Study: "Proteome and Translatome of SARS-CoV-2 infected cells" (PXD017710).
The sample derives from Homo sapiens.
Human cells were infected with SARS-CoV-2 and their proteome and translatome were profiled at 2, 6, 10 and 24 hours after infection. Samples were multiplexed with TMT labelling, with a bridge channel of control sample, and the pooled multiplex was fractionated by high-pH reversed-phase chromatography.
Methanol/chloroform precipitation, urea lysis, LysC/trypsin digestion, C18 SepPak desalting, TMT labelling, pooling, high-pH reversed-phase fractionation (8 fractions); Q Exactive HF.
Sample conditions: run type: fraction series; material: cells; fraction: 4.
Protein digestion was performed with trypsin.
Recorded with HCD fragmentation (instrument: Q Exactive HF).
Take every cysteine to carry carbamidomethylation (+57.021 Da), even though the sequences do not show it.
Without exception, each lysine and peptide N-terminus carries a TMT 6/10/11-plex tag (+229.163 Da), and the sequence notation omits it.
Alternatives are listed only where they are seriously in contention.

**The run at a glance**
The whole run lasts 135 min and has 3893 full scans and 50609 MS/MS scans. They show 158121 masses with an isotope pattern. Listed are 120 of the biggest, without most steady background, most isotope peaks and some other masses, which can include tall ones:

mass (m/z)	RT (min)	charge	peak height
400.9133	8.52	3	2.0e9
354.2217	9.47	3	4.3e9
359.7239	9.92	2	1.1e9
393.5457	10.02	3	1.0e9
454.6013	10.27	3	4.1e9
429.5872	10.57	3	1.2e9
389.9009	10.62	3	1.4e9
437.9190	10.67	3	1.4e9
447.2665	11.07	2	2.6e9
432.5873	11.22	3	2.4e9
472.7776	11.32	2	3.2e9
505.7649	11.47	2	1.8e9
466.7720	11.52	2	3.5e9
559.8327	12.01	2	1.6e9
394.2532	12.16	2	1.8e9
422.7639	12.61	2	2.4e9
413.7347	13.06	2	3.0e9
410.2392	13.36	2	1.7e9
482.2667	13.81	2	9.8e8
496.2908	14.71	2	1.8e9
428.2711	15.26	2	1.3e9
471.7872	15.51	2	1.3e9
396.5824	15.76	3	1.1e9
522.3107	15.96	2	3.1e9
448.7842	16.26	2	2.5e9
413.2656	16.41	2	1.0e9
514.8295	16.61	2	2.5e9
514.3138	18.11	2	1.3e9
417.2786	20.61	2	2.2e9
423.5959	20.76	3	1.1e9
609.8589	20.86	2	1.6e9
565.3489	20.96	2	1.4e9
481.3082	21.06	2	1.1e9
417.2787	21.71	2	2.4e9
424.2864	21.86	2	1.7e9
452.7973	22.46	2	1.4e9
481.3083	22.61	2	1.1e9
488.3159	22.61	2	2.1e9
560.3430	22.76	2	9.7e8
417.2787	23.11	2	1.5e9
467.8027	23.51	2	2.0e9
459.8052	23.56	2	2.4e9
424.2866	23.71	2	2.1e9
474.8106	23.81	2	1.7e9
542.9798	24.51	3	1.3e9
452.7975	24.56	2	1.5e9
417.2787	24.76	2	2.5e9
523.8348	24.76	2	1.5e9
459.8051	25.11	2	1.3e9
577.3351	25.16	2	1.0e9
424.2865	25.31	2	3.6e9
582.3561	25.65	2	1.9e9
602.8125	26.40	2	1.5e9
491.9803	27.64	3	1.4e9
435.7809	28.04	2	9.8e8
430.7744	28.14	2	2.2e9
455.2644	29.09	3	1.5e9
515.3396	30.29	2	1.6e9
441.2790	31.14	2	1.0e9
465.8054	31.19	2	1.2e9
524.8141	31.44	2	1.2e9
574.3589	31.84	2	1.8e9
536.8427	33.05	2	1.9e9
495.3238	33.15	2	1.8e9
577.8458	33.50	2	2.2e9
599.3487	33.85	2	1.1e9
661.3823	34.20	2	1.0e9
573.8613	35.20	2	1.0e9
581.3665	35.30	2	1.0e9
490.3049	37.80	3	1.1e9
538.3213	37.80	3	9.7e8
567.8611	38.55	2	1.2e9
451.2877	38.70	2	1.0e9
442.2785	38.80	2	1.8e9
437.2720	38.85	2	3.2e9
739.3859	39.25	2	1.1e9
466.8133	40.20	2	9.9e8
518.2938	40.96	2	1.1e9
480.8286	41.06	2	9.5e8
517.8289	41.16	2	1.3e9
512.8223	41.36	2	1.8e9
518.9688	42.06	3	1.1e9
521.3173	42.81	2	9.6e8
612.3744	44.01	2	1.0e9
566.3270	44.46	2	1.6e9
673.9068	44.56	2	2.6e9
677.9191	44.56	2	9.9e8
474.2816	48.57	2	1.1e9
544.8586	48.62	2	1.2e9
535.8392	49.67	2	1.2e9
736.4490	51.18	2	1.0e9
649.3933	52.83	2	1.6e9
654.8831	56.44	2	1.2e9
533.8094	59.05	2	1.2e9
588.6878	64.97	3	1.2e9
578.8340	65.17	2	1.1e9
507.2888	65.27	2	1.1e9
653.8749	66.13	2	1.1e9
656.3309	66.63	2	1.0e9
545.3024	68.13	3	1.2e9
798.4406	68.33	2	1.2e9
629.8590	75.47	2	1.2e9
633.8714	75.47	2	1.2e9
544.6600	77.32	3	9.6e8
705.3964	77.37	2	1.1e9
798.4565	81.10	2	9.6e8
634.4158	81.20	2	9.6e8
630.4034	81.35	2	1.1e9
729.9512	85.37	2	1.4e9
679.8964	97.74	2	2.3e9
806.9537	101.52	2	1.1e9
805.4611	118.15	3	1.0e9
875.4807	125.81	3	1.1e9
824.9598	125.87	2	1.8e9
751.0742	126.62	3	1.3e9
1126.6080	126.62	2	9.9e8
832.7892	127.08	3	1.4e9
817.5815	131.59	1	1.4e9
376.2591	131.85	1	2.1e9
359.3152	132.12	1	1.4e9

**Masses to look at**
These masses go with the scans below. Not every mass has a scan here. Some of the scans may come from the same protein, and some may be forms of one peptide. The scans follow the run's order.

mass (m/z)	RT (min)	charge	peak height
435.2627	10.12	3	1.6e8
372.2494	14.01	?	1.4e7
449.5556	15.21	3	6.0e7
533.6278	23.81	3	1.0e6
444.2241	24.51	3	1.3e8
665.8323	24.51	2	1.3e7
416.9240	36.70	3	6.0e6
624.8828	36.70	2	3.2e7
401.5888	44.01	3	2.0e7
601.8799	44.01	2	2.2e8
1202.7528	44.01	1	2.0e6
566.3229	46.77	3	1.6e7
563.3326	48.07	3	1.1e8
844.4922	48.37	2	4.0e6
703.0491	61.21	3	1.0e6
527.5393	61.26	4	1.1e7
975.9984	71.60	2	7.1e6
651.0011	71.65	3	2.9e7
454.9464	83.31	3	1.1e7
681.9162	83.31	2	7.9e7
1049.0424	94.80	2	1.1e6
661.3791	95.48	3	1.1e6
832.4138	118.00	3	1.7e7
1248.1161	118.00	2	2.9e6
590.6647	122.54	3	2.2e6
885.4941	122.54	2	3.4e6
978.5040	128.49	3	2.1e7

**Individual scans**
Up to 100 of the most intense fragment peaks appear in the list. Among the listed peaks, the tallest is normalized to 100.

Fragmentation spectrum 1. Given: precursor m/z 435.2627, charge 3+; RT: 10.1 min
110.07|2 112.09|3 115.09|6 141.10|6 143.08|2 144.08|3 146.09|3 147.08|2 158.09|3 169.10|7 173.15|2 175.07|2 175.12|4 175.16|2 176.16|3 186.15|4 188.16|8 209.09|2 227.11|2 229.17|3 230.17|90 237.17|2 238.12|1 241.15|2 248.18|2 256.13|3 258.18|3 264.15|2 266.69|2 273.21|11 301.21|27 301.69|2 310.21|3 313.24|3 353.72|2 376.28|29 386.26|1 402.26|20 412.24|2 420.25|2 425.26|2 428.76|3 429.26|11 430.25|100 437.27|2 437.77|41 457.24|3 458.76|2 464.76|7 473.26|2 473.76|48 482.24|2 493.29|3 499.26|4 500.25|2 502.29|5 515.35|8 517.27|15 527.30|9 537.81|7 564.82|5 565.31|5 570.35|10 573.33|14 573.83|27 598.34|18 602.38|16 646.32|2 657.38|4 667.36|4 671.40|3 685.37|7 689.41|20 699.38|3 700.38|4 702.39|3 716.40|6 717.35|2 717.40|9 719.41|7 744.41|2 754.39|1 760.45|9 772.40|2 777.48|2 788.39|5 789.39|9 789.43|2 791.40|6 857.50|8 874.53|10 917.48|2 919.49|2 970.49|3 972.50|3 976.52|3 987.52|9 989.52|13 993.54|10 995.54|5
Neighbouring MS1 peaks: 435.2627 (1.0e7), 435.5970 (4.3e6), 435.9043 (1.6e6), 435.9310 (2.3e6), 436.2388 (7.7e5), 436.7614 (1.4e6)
Assignment: AEPASSRK
Confidence in the match: confident
From: Ladinin-1 (LAD1, O00515)
Fragment ions: 430.25 (b2+), 230.17 (tag ion), 437.77 (y6++), 376.28 (y1+), 301.21 (b1+), 689.41 (y4-NH3+), 402.26 (a2+), 598.34 (b4+), 602.38 (y3-NH3+), 273.21 (a1+), 429.26 (prec-H2O+++), 874.53 (y6+), 570.35 (a4+), 760.45 (y5-NH3+), 527.30 (b3+), 857.50 (y6-NH3+), 515.35 (y2-NH3+), 464.76 (b7++), 685.37 (b5+), 169.10 (int. PA), 141.10 (int. PA-CO), 502.29 (y7++), 667.36 (b5-H2O+), 499.26 (int. PASSR), 657.38 (a5+), 428.76 (y6-H2O++), 258.18 (y2-NH3++), 256.13 (int. PAS), 310.21 (y3++), 493.29 (y7-H2O++), 112.09 (imm R-NH3), 777.48 (y5+), 772.40 (b6+), 353.72 (y4++), 301.69 (y3-NH3++), 412.24 (b2-H2O+), 147.08 (int. SS-CO), 266.69 (y2++), 744.41 (a6+), 175.07 (int. SS), 754.39 (b6-H2O+), 238.12 (int. PAS-H2O)

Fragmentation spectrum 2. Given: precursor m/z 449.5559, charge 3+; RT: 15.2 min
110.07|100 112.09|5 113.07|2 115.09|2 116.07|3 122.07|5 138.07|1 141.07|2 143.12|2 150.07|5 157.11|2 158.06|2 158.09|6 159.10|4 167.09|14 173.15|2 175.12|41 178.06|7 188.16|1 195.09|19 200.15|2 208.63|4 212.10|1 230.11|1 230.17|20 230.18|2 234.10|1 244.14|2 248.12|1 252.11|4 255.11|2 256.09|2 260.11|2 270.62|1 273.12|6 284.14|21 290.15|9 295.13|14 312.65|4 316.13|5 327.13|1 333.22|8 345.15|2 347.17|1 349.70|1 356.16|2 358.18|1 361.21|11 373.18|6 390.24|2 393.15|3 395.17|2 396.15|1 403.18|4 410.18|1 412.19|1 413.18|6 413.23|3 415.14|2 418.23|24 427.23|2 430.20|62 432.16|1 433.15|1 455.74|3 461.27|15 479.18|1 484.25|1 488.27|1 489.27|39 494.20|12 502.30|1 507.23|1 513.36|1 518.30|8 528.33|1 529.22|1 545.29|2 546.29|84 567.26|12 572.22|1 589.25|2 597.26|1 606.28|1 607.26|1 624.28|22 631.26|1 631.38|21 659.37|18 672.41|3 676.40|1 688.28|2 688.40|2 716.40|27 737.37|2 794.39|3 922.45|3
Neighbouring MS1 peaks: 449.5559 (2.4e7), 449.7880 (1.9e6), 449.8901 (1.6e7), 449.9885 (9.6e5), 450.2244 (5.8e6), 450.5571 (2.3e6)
Assignment: MGAGLGHGM[+15.9949]DR
Confidence in the match: confident
From: Heterogeneous nuclear ribonucleoprotein M (HNRNPM, P52272)
Fragment ions: 110.07 (imm H), 546.29 (b4+), 430.20 (y4-CH4SO+), 175.12 (y1+), 489.27 (b3+), 716.40 (b6+), 418.23 (b2+), 624.28 (y6-CH4SO+), 284.14 (y5-CH4SO++), 631.38 (a5+), 230.17 (tag ion), 195.09 (int. GH), 659.37 (b5+), 461.27 (a3+), 167.09 (int. GH-CO), 567.26 (y5-CH4SO+), 494.20 (y4+), 361.21 (b1+), 290.15 (y2+), 518.30 (a4+), 333.22 (a1+), 273.12 (y2-NH3+), 158.09 (y1-NH3+), 373.18 (y3-CH4SO+), 112.09 (imm R-NH3), 316.13 (y5++), 252.11 (int. GHG), 794.39 (y8-CH4SO+), 922.45 (y10-CH4SO+), 455.74 (b8++), 688.40 (a6+), 737.37 (y7-CH4SO+), 688.28 (y6+), 427.23 (b7++), 390.24 (a2+), 157.11 (y1-H2O+), 631.26 (y5+)

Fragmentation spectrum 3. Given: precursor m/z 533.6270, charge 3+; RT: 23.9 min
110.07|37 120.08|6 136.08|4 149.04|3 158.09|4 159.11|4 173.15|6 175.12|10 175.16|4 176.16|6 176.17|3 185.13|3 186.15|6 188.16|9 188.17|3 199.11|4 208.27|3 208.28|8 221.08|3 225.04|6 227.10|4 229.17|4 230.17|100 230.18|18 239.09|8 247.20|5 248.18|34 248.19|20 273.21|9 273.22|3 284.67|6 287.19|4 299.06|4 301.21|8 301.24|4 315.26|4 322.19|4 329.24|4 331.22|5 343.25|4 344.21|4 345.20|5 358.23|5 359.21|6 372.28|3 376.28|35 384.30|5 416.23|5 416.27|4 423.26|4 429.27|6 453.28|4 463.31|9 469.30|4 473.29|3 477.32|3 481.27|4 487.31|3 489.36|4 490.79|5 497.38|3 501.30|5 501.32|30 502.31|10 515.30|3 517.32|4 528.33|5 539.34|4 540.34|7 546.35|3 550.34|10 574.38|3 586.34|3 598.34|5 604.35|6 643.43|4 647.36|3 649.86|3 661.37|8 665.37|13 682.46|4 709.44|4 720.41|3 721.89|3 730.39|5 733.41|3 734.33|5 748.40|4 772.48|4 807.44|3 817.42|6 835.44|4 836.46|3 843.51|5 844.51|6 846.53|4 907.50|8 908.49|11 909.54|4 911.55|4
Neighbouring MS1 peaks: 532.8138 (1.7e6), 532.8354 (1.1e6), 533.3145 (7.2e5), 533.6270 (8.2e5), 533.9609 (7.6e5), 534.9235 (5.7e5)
Assignment: VSTSGSSVDSSK
Confidence in the match: confident
From: Mediator of RNA polymerase II transcription subunit 1 (MED1, Q15648)
Fragment ions: 230.17 (tag ion), 376.28 (y1+), 665.37 (y4+), 550.34 (y3+), 463.31 (y2+), 661.37 (b5+), 817.42 (b7-H2O+), 604.35 (b4+), 730.39 (b6-H2O+), 835.44 (b7+), 416.27 (b2+), 748.40 (b6+), 301.24 (a1+), 329.24 (b1+), 517.32 (b3+), 586.34 (b4-H2O+), 807.44 (a7+), 647.36 (y4-H2O+), 720.41 (a6+)

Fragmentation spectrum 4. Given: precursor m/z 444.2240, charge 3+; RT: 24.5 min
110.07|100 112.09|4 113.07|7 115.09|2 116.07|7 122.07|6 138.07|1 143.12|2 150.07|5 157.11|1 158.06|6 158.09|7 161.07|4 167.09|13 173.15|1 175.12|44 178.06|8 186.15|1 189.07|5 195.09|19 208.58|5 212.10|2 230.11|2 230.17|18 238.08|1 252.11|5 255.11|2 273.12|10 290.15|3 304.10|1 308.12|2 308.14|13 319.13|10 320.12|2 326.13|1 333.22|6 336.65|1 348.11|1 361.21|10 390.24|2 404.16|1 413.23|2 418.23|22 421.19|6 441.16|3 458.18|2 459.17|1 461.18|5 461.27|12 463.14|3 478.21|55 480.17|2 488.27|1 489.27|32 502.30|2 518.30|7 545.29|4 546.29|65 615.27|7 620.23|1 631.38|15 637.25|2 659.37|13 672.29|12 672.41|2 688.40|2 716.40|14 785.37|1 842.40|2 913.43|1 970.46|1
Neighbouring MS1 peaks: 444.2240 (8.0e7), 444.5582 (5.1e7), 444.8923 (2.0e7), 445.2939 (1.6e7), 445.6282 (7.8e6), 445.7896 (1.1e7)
Compared with scan 2, this peptide measures about 16.00 Da lighter. Recurring here: that scan's b1+, b2+, b3+, b4+, b5+, b6+, y1+ and y2+. Moved by the same mass, divided by the ion's charge: scan 2's y4+ to 478.21, y5+ to 615.27, y5++ to 308.14, y6+ to 672.29.
Assignment: MGAGLGHGMDR
Confidence in the match: confident
From: Heterogeneous nuclear ribonucleoprotein M (HNRNPM, P52272)
Fragment ions: 110.07 (imm H), 546.29 (b4+), 478.21 (y4+), 175.12 (y1+), 489.27 (b3+), 418.23 (b2+), 195.09 (int. GH), 230.17 (tag ion), 631.38 (a5+), 716.40 (b6+), 167.09 (int. GH-CO), 308.14 (y5++), 659.37 (b5+), 672.29 (y6+), 461.27 (a3+), 361.21 (b1+), 273.12 (y2-NH3+), 158.09 (y1-NH3+), 518.30 (a4+), 615.27 (y5+), 421.19 (y3+), 333.22 (a1+), 461.18 (y4-NH3+), 189.07 (int. GM), 252.11 (int. GHG), 112.09 (imm R-NH3), 161.07 (int. GM-CO), 441.16 (int. HGMD), 290.15 (y2+), 842.40 (y8+), 390.24 (a2+), 688.40 (a6+), 970.46 (y10+), 336.65 (y6++), 304.10 (int. GMD), 913.43 (y9+), 404.16 (y3-NH3+), 157.11 (y1-H2O+), 326.13 (int. HGM), 785.37 (y7+)

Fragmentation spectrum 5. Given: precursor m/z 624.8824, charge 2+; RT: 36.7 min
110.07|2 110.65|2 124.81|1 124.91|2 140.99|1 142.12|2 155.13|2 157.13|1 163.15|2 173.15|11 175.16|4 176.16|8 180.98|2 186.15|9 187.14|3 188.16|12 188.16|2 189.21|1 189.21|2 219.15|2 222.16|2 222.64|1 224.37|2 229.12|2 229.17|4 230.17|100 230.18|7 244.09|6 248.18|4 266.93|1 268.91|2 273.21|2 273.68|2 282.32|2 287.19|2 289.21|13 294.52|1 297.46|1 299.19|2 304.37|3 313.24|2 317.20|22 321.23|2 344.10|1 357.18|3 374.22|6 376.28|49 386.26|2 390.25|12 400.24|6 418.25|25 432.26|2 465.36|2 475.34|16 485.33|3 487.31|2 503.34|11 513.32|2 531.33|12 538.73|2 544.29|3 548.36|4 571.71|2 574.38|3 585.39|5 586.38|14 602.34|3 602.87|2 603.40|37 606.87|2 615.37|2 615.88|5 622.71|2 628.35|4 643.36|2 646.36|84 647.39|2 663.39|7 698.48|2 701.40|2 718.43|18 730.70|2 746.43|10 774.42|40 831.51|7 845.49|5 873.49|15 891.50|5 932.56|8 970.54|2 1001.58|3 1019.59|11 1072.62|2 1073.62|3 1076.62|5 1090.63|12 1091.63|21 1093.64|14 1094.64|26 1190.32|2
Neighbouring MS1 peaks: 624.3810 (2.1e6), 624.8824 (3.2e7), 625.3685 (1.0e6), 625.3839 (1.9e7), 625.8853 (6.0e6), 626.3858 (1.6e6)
Assignment: STLDQVK
Confidence in the match: confident
From: Zinc finger matrin-type protein 2 (ZMAT2, Q96NC0)
Fragment ions: 230.17 (tag ion), 646.36 (b4+), 376.28 (y1+), 774.42 (b5+), 603.40 (y3+), 418.25 (b2+), 317.20 (b1+), 718.43 (y4+), 475.34 (y2+), 873.49 (b6+), 586.38 (y3-NH3+), 289.21 (a1+), 531.33 (b3+), 390.25 (a2+), 503.34 (a3+), 746.43 (a5+), 932.56 (y6+), 831.51 (y5+), 400.24 (b2-H2O+), 244.09 (int. DQ), 845.49 (a6+), 585.39 (y3-H2O+), 615.88 (prec-H2O++), 628.35 (b4-H2O+), 357.18 (int. LDQ), 229.12 (int. LD), 513.32 (b3-H2O+), 701.40 (y4-NH3+)

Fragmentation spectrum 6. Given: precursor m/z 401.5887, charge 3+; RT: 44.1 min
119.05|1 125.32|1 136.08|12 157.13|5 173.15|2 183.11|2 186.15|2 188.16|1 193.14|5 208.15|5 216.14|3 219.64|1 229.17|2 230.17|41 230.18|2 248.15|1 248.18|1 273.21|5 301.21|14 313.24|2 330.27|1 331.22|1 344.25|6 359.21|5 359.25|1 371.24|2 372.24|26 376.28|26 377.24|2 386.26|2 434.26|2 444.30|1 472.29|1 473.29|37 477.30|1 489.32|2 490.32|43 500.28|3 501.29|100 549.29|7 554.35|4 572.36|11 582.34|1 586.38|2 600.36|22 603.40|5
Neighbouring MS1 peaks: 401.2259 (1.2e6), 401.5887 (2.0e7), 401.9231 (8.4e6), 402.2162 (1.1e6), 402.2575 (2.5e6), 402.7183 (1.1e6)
Assignment: AAEVLNK
Confidence in the match: confident
From: Heterogeneous nuclear ribonucleoprotein M (HNRNPM, P52272)
Fragment ions: 501.29 (b3+), 490.32 (y2+), 230.17 (tag ion), 473.29 (a3+), 376.28 (y1+), 372.24 (b2+), 600.36 (b4+), 301.21 (b1+), 572.36 (a4+), 344.25 (a2+), 603.40 (y3+), 273.21 (a1+), 586.38 (y3-NH3+), 582.34 (b4-H2O+), 359.25 (y1-NH3+)

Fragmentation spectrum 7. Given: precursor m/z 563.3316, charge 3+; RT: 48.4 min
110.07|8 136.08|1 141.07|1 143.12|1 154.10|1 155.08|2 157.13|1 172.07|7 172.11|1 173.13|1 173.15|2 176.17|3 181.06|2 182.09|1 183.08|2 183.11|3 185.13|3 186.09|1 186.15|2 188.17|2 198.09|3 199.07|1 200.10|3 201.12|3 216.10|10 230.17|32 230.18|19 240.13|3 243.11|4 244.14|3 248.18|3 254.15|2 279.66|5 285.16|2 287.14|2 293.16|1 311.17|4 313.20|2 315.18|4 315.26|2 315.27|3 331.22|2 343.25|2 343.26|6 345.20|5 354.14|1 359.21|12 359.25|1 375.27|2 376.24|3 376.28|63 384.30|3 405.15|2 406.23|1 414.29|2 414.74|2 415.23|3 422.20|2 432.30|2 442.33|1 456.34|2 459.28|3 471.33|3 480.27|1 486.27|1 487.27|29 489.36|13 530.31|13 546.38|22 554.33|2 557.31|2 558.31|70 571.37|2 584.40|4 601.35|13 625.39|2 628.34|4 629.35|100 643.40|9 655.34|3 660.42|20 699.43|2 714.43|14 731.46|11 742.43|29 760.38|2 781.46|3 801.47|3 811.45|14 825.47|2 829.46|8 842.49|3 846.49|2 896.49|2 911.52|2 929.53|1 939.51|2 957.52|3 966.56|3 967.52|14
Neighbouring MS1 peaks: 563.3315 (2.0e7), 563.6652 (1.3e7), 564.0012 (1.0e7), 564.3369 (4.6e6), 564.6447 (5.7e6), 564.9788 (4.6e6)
Assignment: EQAALSQANGIK
Confidence in the match: confident
From: Tripartite motif-containing protein 16 (TRIM16, O95361) (or a close relative)
Fragment ions: 629.35 (b4+), 558.31 (b3+), 376.28 (y1+), 230.17 (tag ion), 742.43 (b5+), 487.27 (b2+), 546.38 (y3+), 660.42 (y4+), 811.45 (b6-H2O+), 714.43 (y5-NH3+), 601.35 (a4+), 489.36 (y2+), 359.21 (b1+), 731.46 (y5+), 216.10 (int. SQ), 643.40 (y4-NH3+), 829.46 (b6+), 172.07 (int. NG), 243.11 (int. ANG), 201.12 (int. LS), 459.28 (a2+), 185.13 (int. AL), 198.09 (int. SQ-H2O), 200.10 (int. QA), 183.11 (int. LS-H2O), 801.47 (a6+), 957.52 (b7+), 842.49 (y6-NH3+), 287.14 (int. SQA), 331.22 (a1+), 939.51 (b7-H2O+), 285.16 (int. NGI), 186.09 (int. AN), 172.11 (int. QA-CO), 157.13 (int. AL-CO), 929.53 (y7-NH3+), 173.13 (int. LS-CO), 359.25 (y1-NH3+)

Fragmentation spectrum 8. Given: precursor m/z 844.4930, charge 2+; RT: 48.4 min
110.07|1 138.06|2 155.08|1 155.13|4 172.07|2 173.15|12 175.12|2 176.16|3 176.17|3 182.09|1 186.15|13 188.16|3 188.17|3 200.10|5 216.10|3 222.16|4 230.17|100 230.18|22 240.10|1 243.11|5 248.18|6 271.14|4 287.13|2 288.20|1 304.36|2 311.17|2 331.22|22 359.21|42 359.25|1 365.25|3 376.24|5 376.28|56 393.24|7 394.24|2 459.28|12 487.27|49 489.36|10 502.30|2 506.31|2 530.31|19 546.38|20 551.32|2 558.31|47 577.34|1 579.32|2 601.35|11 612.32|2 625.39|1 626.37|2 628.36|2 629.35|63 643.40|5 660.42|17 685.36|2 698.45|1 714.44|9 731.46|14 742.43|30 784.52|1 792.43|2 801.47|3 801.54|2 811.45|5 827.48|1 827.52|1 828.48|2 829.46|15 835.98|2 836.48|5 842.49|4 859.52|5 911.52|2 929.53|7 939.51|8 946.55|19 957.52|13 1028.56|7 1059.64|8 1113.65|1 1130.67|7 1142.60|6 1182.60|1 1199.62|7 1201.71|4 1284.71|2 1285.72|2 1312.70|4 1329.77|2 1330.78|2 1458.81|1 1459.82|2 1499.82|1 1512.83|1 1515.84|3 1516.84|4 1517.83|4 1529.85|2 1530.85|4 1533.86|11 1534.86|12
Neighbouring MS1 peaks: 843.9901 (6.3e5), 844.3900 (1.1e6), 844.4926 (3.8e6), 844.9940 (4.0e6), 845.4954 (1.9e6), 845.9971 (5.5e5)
Same neutral mass as scan 7, in a different charge state and at about the same time. Recurring here: scan 7's b5+, b6+, b7+, y1+, y2+, y3+, y4+ and y5+.
Assignment: EQAALSQANGIK
Confidence in the match: confident
From: Tripartite motif-containing protein 16 (TRIM16, O95361) (or a close relative)
Fragment ions: 230.17 (tag ion), 629.35 (b4+), 376.28 (y1+), 487.27 (b2+), 558.31 (b3+), 359.21 (b1+), 742.43 (b5+), 331.22 (a1+), 546.38 (y3+), 946.55 (y7+), 660.42 (y4+), 829.46 (b6+), 731.46 (y5+), 957.52 (b7+), 459.28 (a2+), 601.35 (a4+), 489.36 (y2+), 714.44 (y5-NH3+), 1059.64 (y8+), 939.51 (b7-H2O+), 1199.62 (b10+), 929.53 (y7-NH3+), 1028.56 (b8+), 1130.67 (y9+), 1142.60 (b9+), 811.45 (b6-H2O+), 859.52 (y6+), 643.40 (y4-NH3+), 243.11 (int. ANG), 200.10 (int. QA), 842.49 (y6-NH3+), 271.14 (int. QAA), 1312.70 (b11+), 1201.71 (y10+), 216.10 (int. SQ), 801.47 (a6+), 1330.78 (y11+ iso1), 1285.72 (a11+ iso1), 835.98 (prec-NH3++), 172.07 (int. NG), 287.13 (int. SQA), 1329.77 (y11+), 1284.71 (a11+), 612.32 (b4-NH3+), 359.25 (y1-NH3+), 1182.60 (b10-NH3+), 1113.65 (y9-NH3+)

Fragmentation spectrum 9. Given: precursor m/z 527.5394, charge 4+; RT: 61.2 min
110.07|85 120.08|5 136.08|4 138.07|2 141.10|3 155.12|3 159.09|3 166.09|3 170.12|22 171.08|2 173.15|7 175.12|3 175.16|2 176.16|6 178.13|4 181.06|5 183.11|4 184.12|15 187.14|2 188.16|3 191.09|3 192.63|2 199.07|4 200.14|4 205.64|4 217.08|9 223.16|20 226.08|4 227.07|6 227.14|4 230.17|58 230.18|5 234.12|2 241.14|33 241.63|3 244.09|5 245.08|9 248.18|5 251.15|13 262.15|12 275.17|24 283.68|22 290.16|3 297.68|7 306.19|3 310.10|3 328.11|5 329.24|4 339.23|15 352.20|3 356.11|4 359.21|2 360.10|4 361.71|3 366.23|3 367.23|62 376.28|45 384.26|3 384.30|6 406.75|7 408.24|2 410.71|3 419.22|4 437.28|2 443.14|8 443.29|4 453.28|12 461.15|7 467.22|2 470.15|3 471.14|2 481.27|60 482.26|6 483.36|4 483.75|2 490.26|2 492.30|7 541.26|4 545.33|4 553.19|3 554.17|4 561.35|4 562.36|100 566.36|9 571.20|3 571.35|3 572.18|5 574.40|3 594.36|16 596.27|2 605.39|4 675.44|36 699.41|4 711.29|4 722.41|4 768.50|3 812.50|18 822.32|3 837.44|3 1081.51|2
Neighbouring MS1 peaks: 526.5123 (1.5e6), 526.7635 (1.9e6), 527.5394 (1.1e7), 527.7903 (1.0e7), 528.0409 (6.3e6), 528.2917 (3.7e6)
Assignment: HNIQDEDTIHIWK
Confidence in the match: confident
From: Plexin-B2 (PLXNB2, O15031)
Fragment ions: 562.36 (y2+), 110.07 (imm H), 367.23 (b1+), 481.27 (b2+), 230.17 (tag ion), 376.28 (y1+), 675.44 (y3+), 241.14 (b2++), 223.16 (int. IH-CO), 812.50 (y4+), 594.36 (b3+), 339.23 (a1+), 184.12 (b1++), 251.15 (int. IH), 453.28 (a2+), 217.08 (int. DT), 245.08 (int. DE), 566.36 (a3+), 461.15 (int. DEDT), 406.75 (y4++), 297.68 (b3++), 227.07 (int. DE-H2O), 244.09 (int. QD), 722.41 (b4+), 541.26 (b7++), 419.22 (b5++), 199.07 (int. DT-H2O), 360.10 (int. DED), 545.33 (y2-NH3+), 352.20 (int. TIH), 410.71 (b5-NH3++), 361.71 (b4++), 837.44 (b5+), 159.09 (imm W), 1081.51 (b7+), 467.22 (int. DTIH), 483.75 (b6++)

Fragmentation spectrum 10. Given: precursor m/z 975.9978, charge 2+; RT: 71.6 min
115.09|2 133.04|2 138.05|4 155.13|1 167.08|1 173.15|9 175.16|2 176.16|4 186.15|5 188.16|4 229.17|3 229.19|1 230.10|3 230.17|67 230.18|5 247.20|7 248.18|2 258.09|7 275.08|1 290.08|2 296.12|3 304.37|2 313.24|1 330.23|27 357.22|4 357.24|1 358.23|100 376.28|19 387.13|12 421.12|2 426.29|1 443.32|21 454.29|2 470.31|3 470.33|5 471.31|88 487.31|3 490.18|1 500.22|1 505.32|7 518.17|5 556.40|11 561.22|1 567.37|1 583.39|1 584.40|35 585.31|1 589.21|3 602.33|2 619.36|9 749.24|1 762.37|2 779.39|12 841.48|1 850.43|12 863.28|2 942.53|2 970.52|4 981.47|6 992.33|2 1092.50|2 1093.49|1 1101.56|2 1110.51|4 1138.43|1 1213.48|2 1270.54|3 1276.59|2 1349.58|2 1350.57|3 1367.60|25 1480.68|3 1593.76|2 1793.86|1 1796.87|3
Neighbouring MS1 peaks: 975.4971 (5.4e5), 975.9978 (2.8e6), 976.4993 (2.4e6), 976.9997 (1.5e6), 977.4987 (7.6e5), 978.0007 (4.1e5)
Assignment: QLLPCEMACNEK
Confidence in the match: confident
From: N-acetylneuraminate-9-phosphate synthase (NANS, Q9NR45)
Fragment ions: 358.23 (b1+), 471.31 (b2+), 230.17 (tag ion), 584.40 (b3+), 330.23 (a1+), 1367.60 (y9+), 443.32 (a2+), 376.28 (y1+), 779.39 (y4+), 387.13 (int. PCE), 850.43 (y5+), 556.40 (a3+), 619.36 (y3+), 505.32 (y2+), 258.09 (int. PC), 981.47 (y6+), 518.17 (int. PCEM), 1110.51 (y7+), 970.52 (b6+), 1270.54 (y8+), 1480.68 (y10+), 1350.57 (y9-NH3+), 230.10 (int. PC-CO), 487.31 (y2-H2O+), 589.21 (int. PCEMA), 421.12 (int. CEM), 133.04 (imm C(cam)), 290.08 (int. CE), 1092.50 (y7-H2O+), 762.37 (y4-NH3+), 1101.56 (b7+), 602.33 (y3-NH3+), 1593.76 (y11+), 942.53 (a6+), 454.29 (b2-NH3+), 1349.58 (y9-H2O+), 1093.49 (y7-NH3+), 841.48 (b5+), 567.37 (b3-NH3+), 275.08 (int. CN), 749.24 (int. PCEMAC), 500.22 (int. LPCE)

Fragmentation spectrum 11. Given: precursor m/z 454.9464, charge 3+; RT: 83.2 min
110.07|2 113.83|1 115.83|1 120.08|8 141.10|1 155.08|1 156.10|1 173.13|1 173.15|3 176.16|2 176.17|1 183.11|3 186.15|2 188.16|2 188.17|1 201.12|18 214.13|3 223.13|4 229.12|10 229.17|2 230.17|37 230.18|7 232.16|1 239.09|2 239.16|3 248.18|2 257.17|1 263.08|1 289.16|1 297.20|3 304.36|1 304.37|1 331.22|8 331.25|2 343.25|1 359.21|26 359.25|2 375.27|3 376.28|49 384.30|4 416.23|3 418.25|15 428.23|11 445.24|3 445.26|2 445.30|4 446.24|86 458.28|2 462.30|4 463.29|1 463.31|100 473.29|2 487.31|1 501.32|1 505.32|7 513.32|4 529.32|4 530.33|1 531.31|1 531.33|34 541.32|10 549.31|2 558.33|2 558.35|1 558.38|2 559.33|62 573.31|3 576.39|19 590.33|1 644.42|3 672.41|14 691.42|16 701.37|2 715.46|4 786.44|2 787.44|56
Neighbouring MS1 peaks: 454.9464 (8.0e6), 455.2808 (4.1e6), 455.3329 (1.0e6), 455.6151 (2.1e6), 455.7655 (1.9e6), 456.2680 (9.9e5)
Assignment: ESILDLSK
Confidence in the match: confident
From: U6 snRNA-associated Sm-like protein LSm7 (LSM7, Q9UK45)
Fragment ions: 463.31 (y2+), 446.24 (b2+), 559.33 (b3+), 787.44 (b5+), 376.28 (y1+), 230.17 (tag ion), 531.33 (a3+), 359.21 (b1+), 576.39 (y3+), 201.12 (int. SI), 691.42 (y4+), 418.25 (a2+), 672.41 (b4+), 428.23 (b2-H2O+), 541.32 (b3-H2O+), 229.12 (int. LD), 331.22 (a1+), 445.30 (y2-H2O+), 644.42 (a4+), 183.11 (int. SI-H2O), 359.25 (y1-NH3+), 558.38 (y3-H2O+), 232.16 (y2++), 173.13 (int. SI-CO)

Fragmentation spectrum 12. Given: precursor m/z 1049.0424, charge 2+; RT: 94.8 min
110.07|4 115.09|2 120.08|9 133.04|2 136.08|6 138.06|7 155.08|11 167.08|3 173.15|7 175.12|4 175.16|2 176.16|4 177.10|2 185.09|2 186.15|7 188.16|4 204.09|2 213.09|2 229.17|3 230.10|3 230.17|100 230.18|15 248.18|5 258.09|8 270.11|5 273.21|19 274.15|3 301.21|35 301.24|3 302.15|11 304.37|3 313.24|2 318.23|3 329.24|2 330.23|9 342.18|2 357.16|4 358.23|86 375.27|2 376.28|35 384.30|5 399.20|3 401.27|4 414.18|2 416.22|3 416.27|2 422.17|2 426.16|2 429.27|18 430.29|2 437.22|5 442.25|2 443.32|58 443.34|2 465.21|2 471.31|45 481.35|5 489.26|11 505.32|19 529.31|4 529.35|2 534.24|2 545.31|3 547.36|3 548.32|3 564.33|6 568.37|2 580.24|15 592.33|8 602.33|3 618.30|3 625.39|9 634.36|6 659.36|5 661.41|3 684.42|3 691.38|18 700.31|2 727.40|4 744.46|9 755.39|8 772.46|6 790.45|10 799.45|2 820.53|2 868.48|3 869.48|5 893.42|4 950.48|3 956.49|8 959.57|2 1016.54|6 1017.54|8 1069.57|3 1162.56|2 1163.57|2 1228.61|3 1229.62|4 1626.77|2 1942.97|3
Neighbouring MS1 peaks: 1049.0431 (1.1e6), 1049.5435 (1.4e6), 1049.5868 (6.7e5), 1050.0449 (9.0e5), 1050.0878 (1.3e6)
Assignment: AGLPGFYDPCVGEEK
Confidence in the match: confident
From: DnaJ homolog subfamily C member 11 (DNAJC11, Q9NVH1)
Fragment ions: 230.17 (tag ion), 358.23 (b2+), 443.32 (a3+), 471.31 (b3+), 301.21 (b1+), 376.28 (y1+), 505.32 (y2+), 273.21 (a1+), 691.38 (y4+), 580.24 (int. PGFYD), 155.08 (int. PG), 302.15 (int. PGF), 790.45 (y5+), 744.46 (a6+), 330.23 (a2+), 120.08 (imm F), 625.39 (b5+), 258.09 (int. PC), 634.36 (y3+), 772.46 (b6+), 136.08 (imm Y), 357.16 (int. PCV), 950.48 (y6+), 230.10 (int. PC-CO), 568.37 (b4+), 465.21 (int. PGFY), 1163.57 (y8+ iso1), 185.09 (int. DP-CO), 213.09 (int. DP), 414.18 (int. PCVG), 133.04 (imm C(cam)), 1162.56 (y8+), 426.16 (int. FYD), 1626.77 (y12+)

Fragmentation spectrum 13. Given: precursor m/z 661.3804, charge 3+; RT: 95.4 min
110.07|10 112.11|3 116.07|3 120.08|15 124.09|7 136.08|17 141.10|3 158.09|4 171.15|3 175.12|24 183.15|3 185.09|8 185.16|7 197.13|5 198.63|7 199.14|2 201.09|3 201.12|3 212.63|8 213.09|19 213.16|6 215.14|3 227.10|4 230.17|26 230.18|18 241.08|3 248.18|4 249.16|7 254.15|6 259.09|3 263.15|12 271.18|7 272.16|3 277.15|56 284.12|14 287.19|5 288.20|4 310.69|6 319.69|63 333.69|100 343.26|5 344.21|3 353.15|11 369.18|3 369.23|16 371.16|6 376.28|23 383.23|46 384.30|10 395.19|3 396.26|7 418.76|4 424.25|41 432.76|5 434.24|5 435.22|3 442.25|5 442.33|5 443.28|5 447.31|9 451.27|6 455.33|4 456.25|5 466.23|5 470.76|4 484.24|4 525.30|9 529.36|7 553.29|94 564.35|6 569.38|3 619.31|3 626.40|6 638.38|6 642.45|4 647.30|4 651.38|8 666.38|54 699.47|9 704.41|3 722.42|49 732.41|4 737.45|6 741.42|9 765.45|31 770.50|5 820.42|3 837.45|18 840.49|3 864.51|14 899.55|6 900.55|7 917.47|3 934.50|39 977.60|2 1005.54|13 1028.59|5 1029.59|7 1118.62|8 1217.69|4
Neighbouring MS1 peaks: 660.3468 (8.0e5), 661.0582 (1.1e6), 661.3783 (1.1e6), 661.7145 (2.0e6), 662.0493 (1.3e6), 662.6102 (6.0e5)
Assignment: GHEIVVLAPDASLYIR
Confidence in the match: confident
From: UDP-glucuronosyltransferase 1A1 (UGT1A1, P22309)
Fragment ions: 333.69 (b4++), 553.29 (b3+), 277.15 (b3++), 666.38 (b4+), 722.42 (y6+), 383.23 (b5++), 424.25 (b2+), 934.50 (y8+), 765.45 (b5+), 230.17 (tag ion), 175.12 (y1+), 213.09 (int. PD), 837.45 (y7+), 136.08 (imm Y), 284.12 (int. APD), 864.51 (b6+), 1005.54 (y9+), 110.07 (imm H), 525.30 (a3+), 651.38 (y5+), 185.09 (int. PD-CO), 1118.62 (y10+), 212.63 (b2++), 271.18 (y2-NH3+), 185.16 (int. IV-CO), 396.26 (a2+), 737.45 (a5+), 564.35 (y4+), 254.15 (int. ASL-H2O), 451.27 (y3+), 638.38 (a4+), 371.16 (int. PDAS), 213.16 (int. IV), 287.19 (b1+), 434.24 (y3-NH3+), 432.76 (b6++), 647.30 (int. PDASLY), 158.09 (y1-NH3+), 288.20 (y2+), 484.24 (int. PDASL), 1217.69 (y11+), 171.15 (int. VV-CO), 272.16 (int. ASL), 820.42 (y7-NH3+), 201.12 (int. SL), 435.22 (int. ASLY), 704.41 (y6-H2O+), 917.47 (y8-NH3+), 977.60 (b7+), 199.14 (int. VV)

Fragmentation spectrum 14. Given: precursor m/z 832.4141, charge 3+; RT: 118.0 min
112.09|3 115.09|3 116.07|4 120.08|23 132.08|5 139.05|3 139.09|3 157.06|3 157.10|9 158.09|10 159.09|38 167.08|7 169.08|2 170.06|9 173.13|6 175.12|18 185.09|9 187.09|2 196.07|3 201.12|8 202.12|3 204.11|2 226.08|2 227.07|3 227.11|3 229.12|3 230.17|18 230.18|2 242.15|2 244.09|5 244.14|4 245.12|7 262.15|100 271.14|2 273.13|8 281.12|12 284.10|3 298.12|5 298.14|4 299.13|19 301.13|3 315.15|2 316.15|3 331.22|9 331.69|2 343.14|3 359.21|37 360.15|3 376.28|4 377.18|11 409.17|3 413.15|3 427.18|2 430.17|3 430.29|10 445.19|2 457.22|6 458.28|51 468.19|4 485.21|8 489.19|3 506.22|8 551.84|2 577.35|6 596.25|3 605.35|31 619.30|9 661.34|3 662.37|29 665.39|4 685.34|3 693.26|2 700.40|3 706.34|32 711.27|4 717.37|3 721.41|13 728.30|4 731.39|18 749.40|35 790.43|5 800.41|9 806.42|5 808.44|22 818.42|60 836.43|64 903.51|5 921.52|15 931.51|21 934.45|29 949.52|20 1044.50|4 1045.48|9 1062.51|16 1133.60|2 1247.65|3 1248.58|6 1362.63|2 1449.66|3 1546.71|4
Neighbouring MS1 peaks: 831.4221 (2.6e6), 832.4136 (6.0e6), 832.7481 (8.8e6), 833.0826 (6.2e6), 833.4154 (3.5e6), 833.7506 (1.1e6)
Assignment: EVFGSSLPSNWQDISLEDSR
Confidence in the match: confident
From: Large ribosomal subunit protein mL50 (MRPL50, Q8N5N7)
Fragment ions: 262.15 (y2+), 836.43 (b6+), 818.42 (b6-H2O+), 458.28 (b2+), 159.09 (imm W), 359.21 (b1+), 749.40 (b5+), 706.34 (y6+), 605.35 (b3+), 662.37 (b4+), 934.45 (y8+), 120.08 (imm F), 808.44 (a6+), 931.51 (b7-H2O+), 949.52 (b7+), 299.13 (int. PSN), 230.17 (tag ion), 731.39 (b5-H2O+), 175.12 (y1+), 1062.51 (y9+), 921.52 (a7+), 721.41 (a5+), 281.12 (int. PSN-H2O), 377.18 (y3+), 430.29 (a2+), 158.09 (y1-NH3+), 1045.48 (y9-NH3+), 619.30 (y5+), 185.09 (int. PS), 331.22 (a1+), 157.10 (int. PS-CO), 201.12 (int. SL), 506.22 (y4+), 485.21 (int. PSNW), 273.13 (int. NW-CO), 167.08 (int. PS-H2O), 245.12 (y2-NH3+), 173.13 (int. SL-CO), 1248.58 (y10+), 577.35 (a3+), 244.09 (int. QD), 1546.71 (y13+), 298.14 (int. DIS-H2O), 1044.50 (y9-H2O+), 728.30 (int. PSNWQD), 244.14 (y2-H2O+), 1247.65 (b10+), 430.17 (int. WQD), 301.13 (int. NW), 360.15 (y3-NH3+), 112.09 (imm R-NH3), 316.15 (int. DIS), 229.12 (int. DI), 489.19 (y4-NH3+), 1449.66 (y12+), 1362.63 (y11+), 315.15 (int. WQ), 445.19 (int. SLED), 1133.60 (b9+)

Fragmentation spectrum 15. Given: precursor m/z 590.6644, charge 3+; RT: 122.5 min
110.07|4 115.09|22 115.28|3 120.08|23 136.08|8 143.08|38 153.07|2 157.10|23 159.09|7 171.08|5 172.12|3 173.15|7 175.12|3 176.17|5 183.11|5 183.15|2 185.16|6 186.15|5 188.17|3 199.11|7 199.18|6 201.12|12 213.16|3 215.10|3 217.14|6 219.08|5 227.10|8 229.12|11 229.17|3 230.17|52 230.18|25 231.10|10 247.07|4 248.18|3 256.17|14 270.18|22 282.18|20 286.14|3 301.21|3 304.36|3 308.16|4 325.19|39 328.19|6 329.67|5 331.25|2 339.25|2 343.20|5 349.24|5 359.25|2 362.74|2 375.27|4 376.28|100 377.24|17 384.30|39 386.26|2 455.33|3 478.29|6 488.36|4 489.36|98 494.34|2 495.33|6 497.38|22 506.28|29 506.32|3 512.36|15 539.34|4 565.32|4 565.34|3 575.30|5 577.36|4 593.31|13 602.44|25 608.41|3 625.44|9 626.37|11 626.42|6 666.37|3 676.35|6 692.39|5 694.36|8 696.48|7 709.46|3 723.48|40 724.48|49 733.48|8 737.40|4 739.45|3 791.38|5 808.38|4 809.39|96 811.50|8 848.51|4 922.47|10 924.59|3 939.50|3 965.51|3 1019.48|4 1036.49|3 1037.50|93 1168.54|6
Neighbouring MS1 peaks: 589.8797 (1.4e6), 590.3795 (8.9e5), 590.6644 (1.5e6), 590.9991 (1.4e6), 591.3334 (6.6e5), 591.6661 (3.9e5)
Assignment: FESTDLDMLIK
Confidence in the match: confident
From: Nucleobindin-2 (NUCB2, P80303)
Fragment ions: 376.28 (y1+), 489.36 (y2+), 809.39 (b5+), 1037.50 (b7+), 230.17 (tag ion), 506.28 (b2+), 602.44 (y3+), 120.08 (imm F), 377.24 (b1+), 593.31 (b3+), 201.12 (int. DL-CO), 229.12 (int. DL), 922.47 (b6+), 694.36 (b4+), 733.48 (y4+), 676.35 (b4-H2O+), 1168.54 (b8+), 478.29 (a2+), 349.24 (a1+), 575.30 (b3-H2O+), 219.08 (int. DM-CO), 791.38 (b5-H2O+), 565.32 (a3+), 848.51 (y5+), 1019.48 (b7-H2O+), 247.07 (int. DM), 666.37 (a4+), 359.25 (y1-NH3+)

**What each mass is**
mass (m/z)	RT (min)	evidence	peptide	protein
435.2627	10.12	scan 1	AEPASSRK	LAD1
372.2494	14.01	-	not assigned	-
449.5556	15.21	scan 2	MGAGLGHGM[+15.9949]DR	HNRNPM
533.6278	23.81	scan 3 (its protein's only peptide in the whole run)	VSTSGSSVDSSK	MED1 (rests on one peptide)
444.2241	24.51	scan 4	MGAGLGHGMDR	HNRNPM
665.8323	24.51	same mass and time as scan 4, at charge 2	MGAGLGHGMDR	HNRNPM
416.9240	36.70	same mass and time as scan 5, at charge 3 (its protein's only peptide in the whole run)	STLDQVK	ZMAT2 (rests on one peptide)
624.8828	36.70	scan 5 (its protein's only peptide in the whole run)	STLDQVK	ZMAT2 (rests on one peptide)
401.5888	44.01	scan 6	AAEVLNK	HNRNPM
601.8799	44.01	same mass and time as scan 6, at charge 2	AAEVLNK	HNRNPM
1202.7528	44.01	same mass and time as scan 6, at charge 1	AAEVLNK	HNRNPM
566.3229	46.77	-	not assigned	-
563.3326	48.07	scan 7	EQAALSQANGIK	TRIM16 (or a close relative)
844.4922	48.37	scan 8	EQAALSQANGIK	TRIM16 (or a close relative)
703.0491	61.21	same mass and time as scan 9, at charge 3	HNIQDEDTIHIWK	PLXNB2
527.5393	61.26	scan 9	HNIQDEDTIHIWK	PLXNB2
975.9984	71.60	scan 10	QLLPCEMACNEK	NANS
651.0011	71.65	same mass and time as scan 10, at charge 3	QLLPCEMACNEK	NANS
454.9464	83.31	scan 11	ESILDLSK	LSM7
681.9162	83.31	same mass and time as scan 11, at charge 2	ESILDLSK	LSM7
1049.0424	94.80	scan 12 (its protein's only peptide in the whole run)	AGLPGFYDPCVGEEK	DNAJC11 (rests on one peptide)
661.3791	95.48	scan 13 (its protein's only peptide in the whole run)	GHEIVVLAPDASLYIR	UGT1A1 (rests on one peptide)
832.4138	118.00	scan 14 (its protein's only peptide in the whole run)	EVFGSSLPSNWQDISLEDSR	MRPL50 (rests on one peptide)
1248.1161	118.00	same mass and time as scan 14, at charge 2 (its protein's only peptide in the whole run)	EVFGSSLPSNWQDISLEDSR	MRPL50 (rests on one peptide)
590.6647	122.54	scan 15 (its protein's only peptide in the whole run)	FESTDLDMLIK	NUCB2 (rests on one peptide)
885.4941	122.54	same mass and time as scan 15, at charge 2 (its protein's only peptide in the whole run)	FESTDLDMLIK	NUCB2 (rests on one peptide)
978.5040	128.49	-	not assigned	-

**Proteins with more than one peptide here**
- Scans 2, 4 and 6: 2 peptides of Heterogeneous nuclear ribonucleoprotein M (HNRNPM, P52272). These scans cover residues 128-134 and 419-429 of its 730 residues.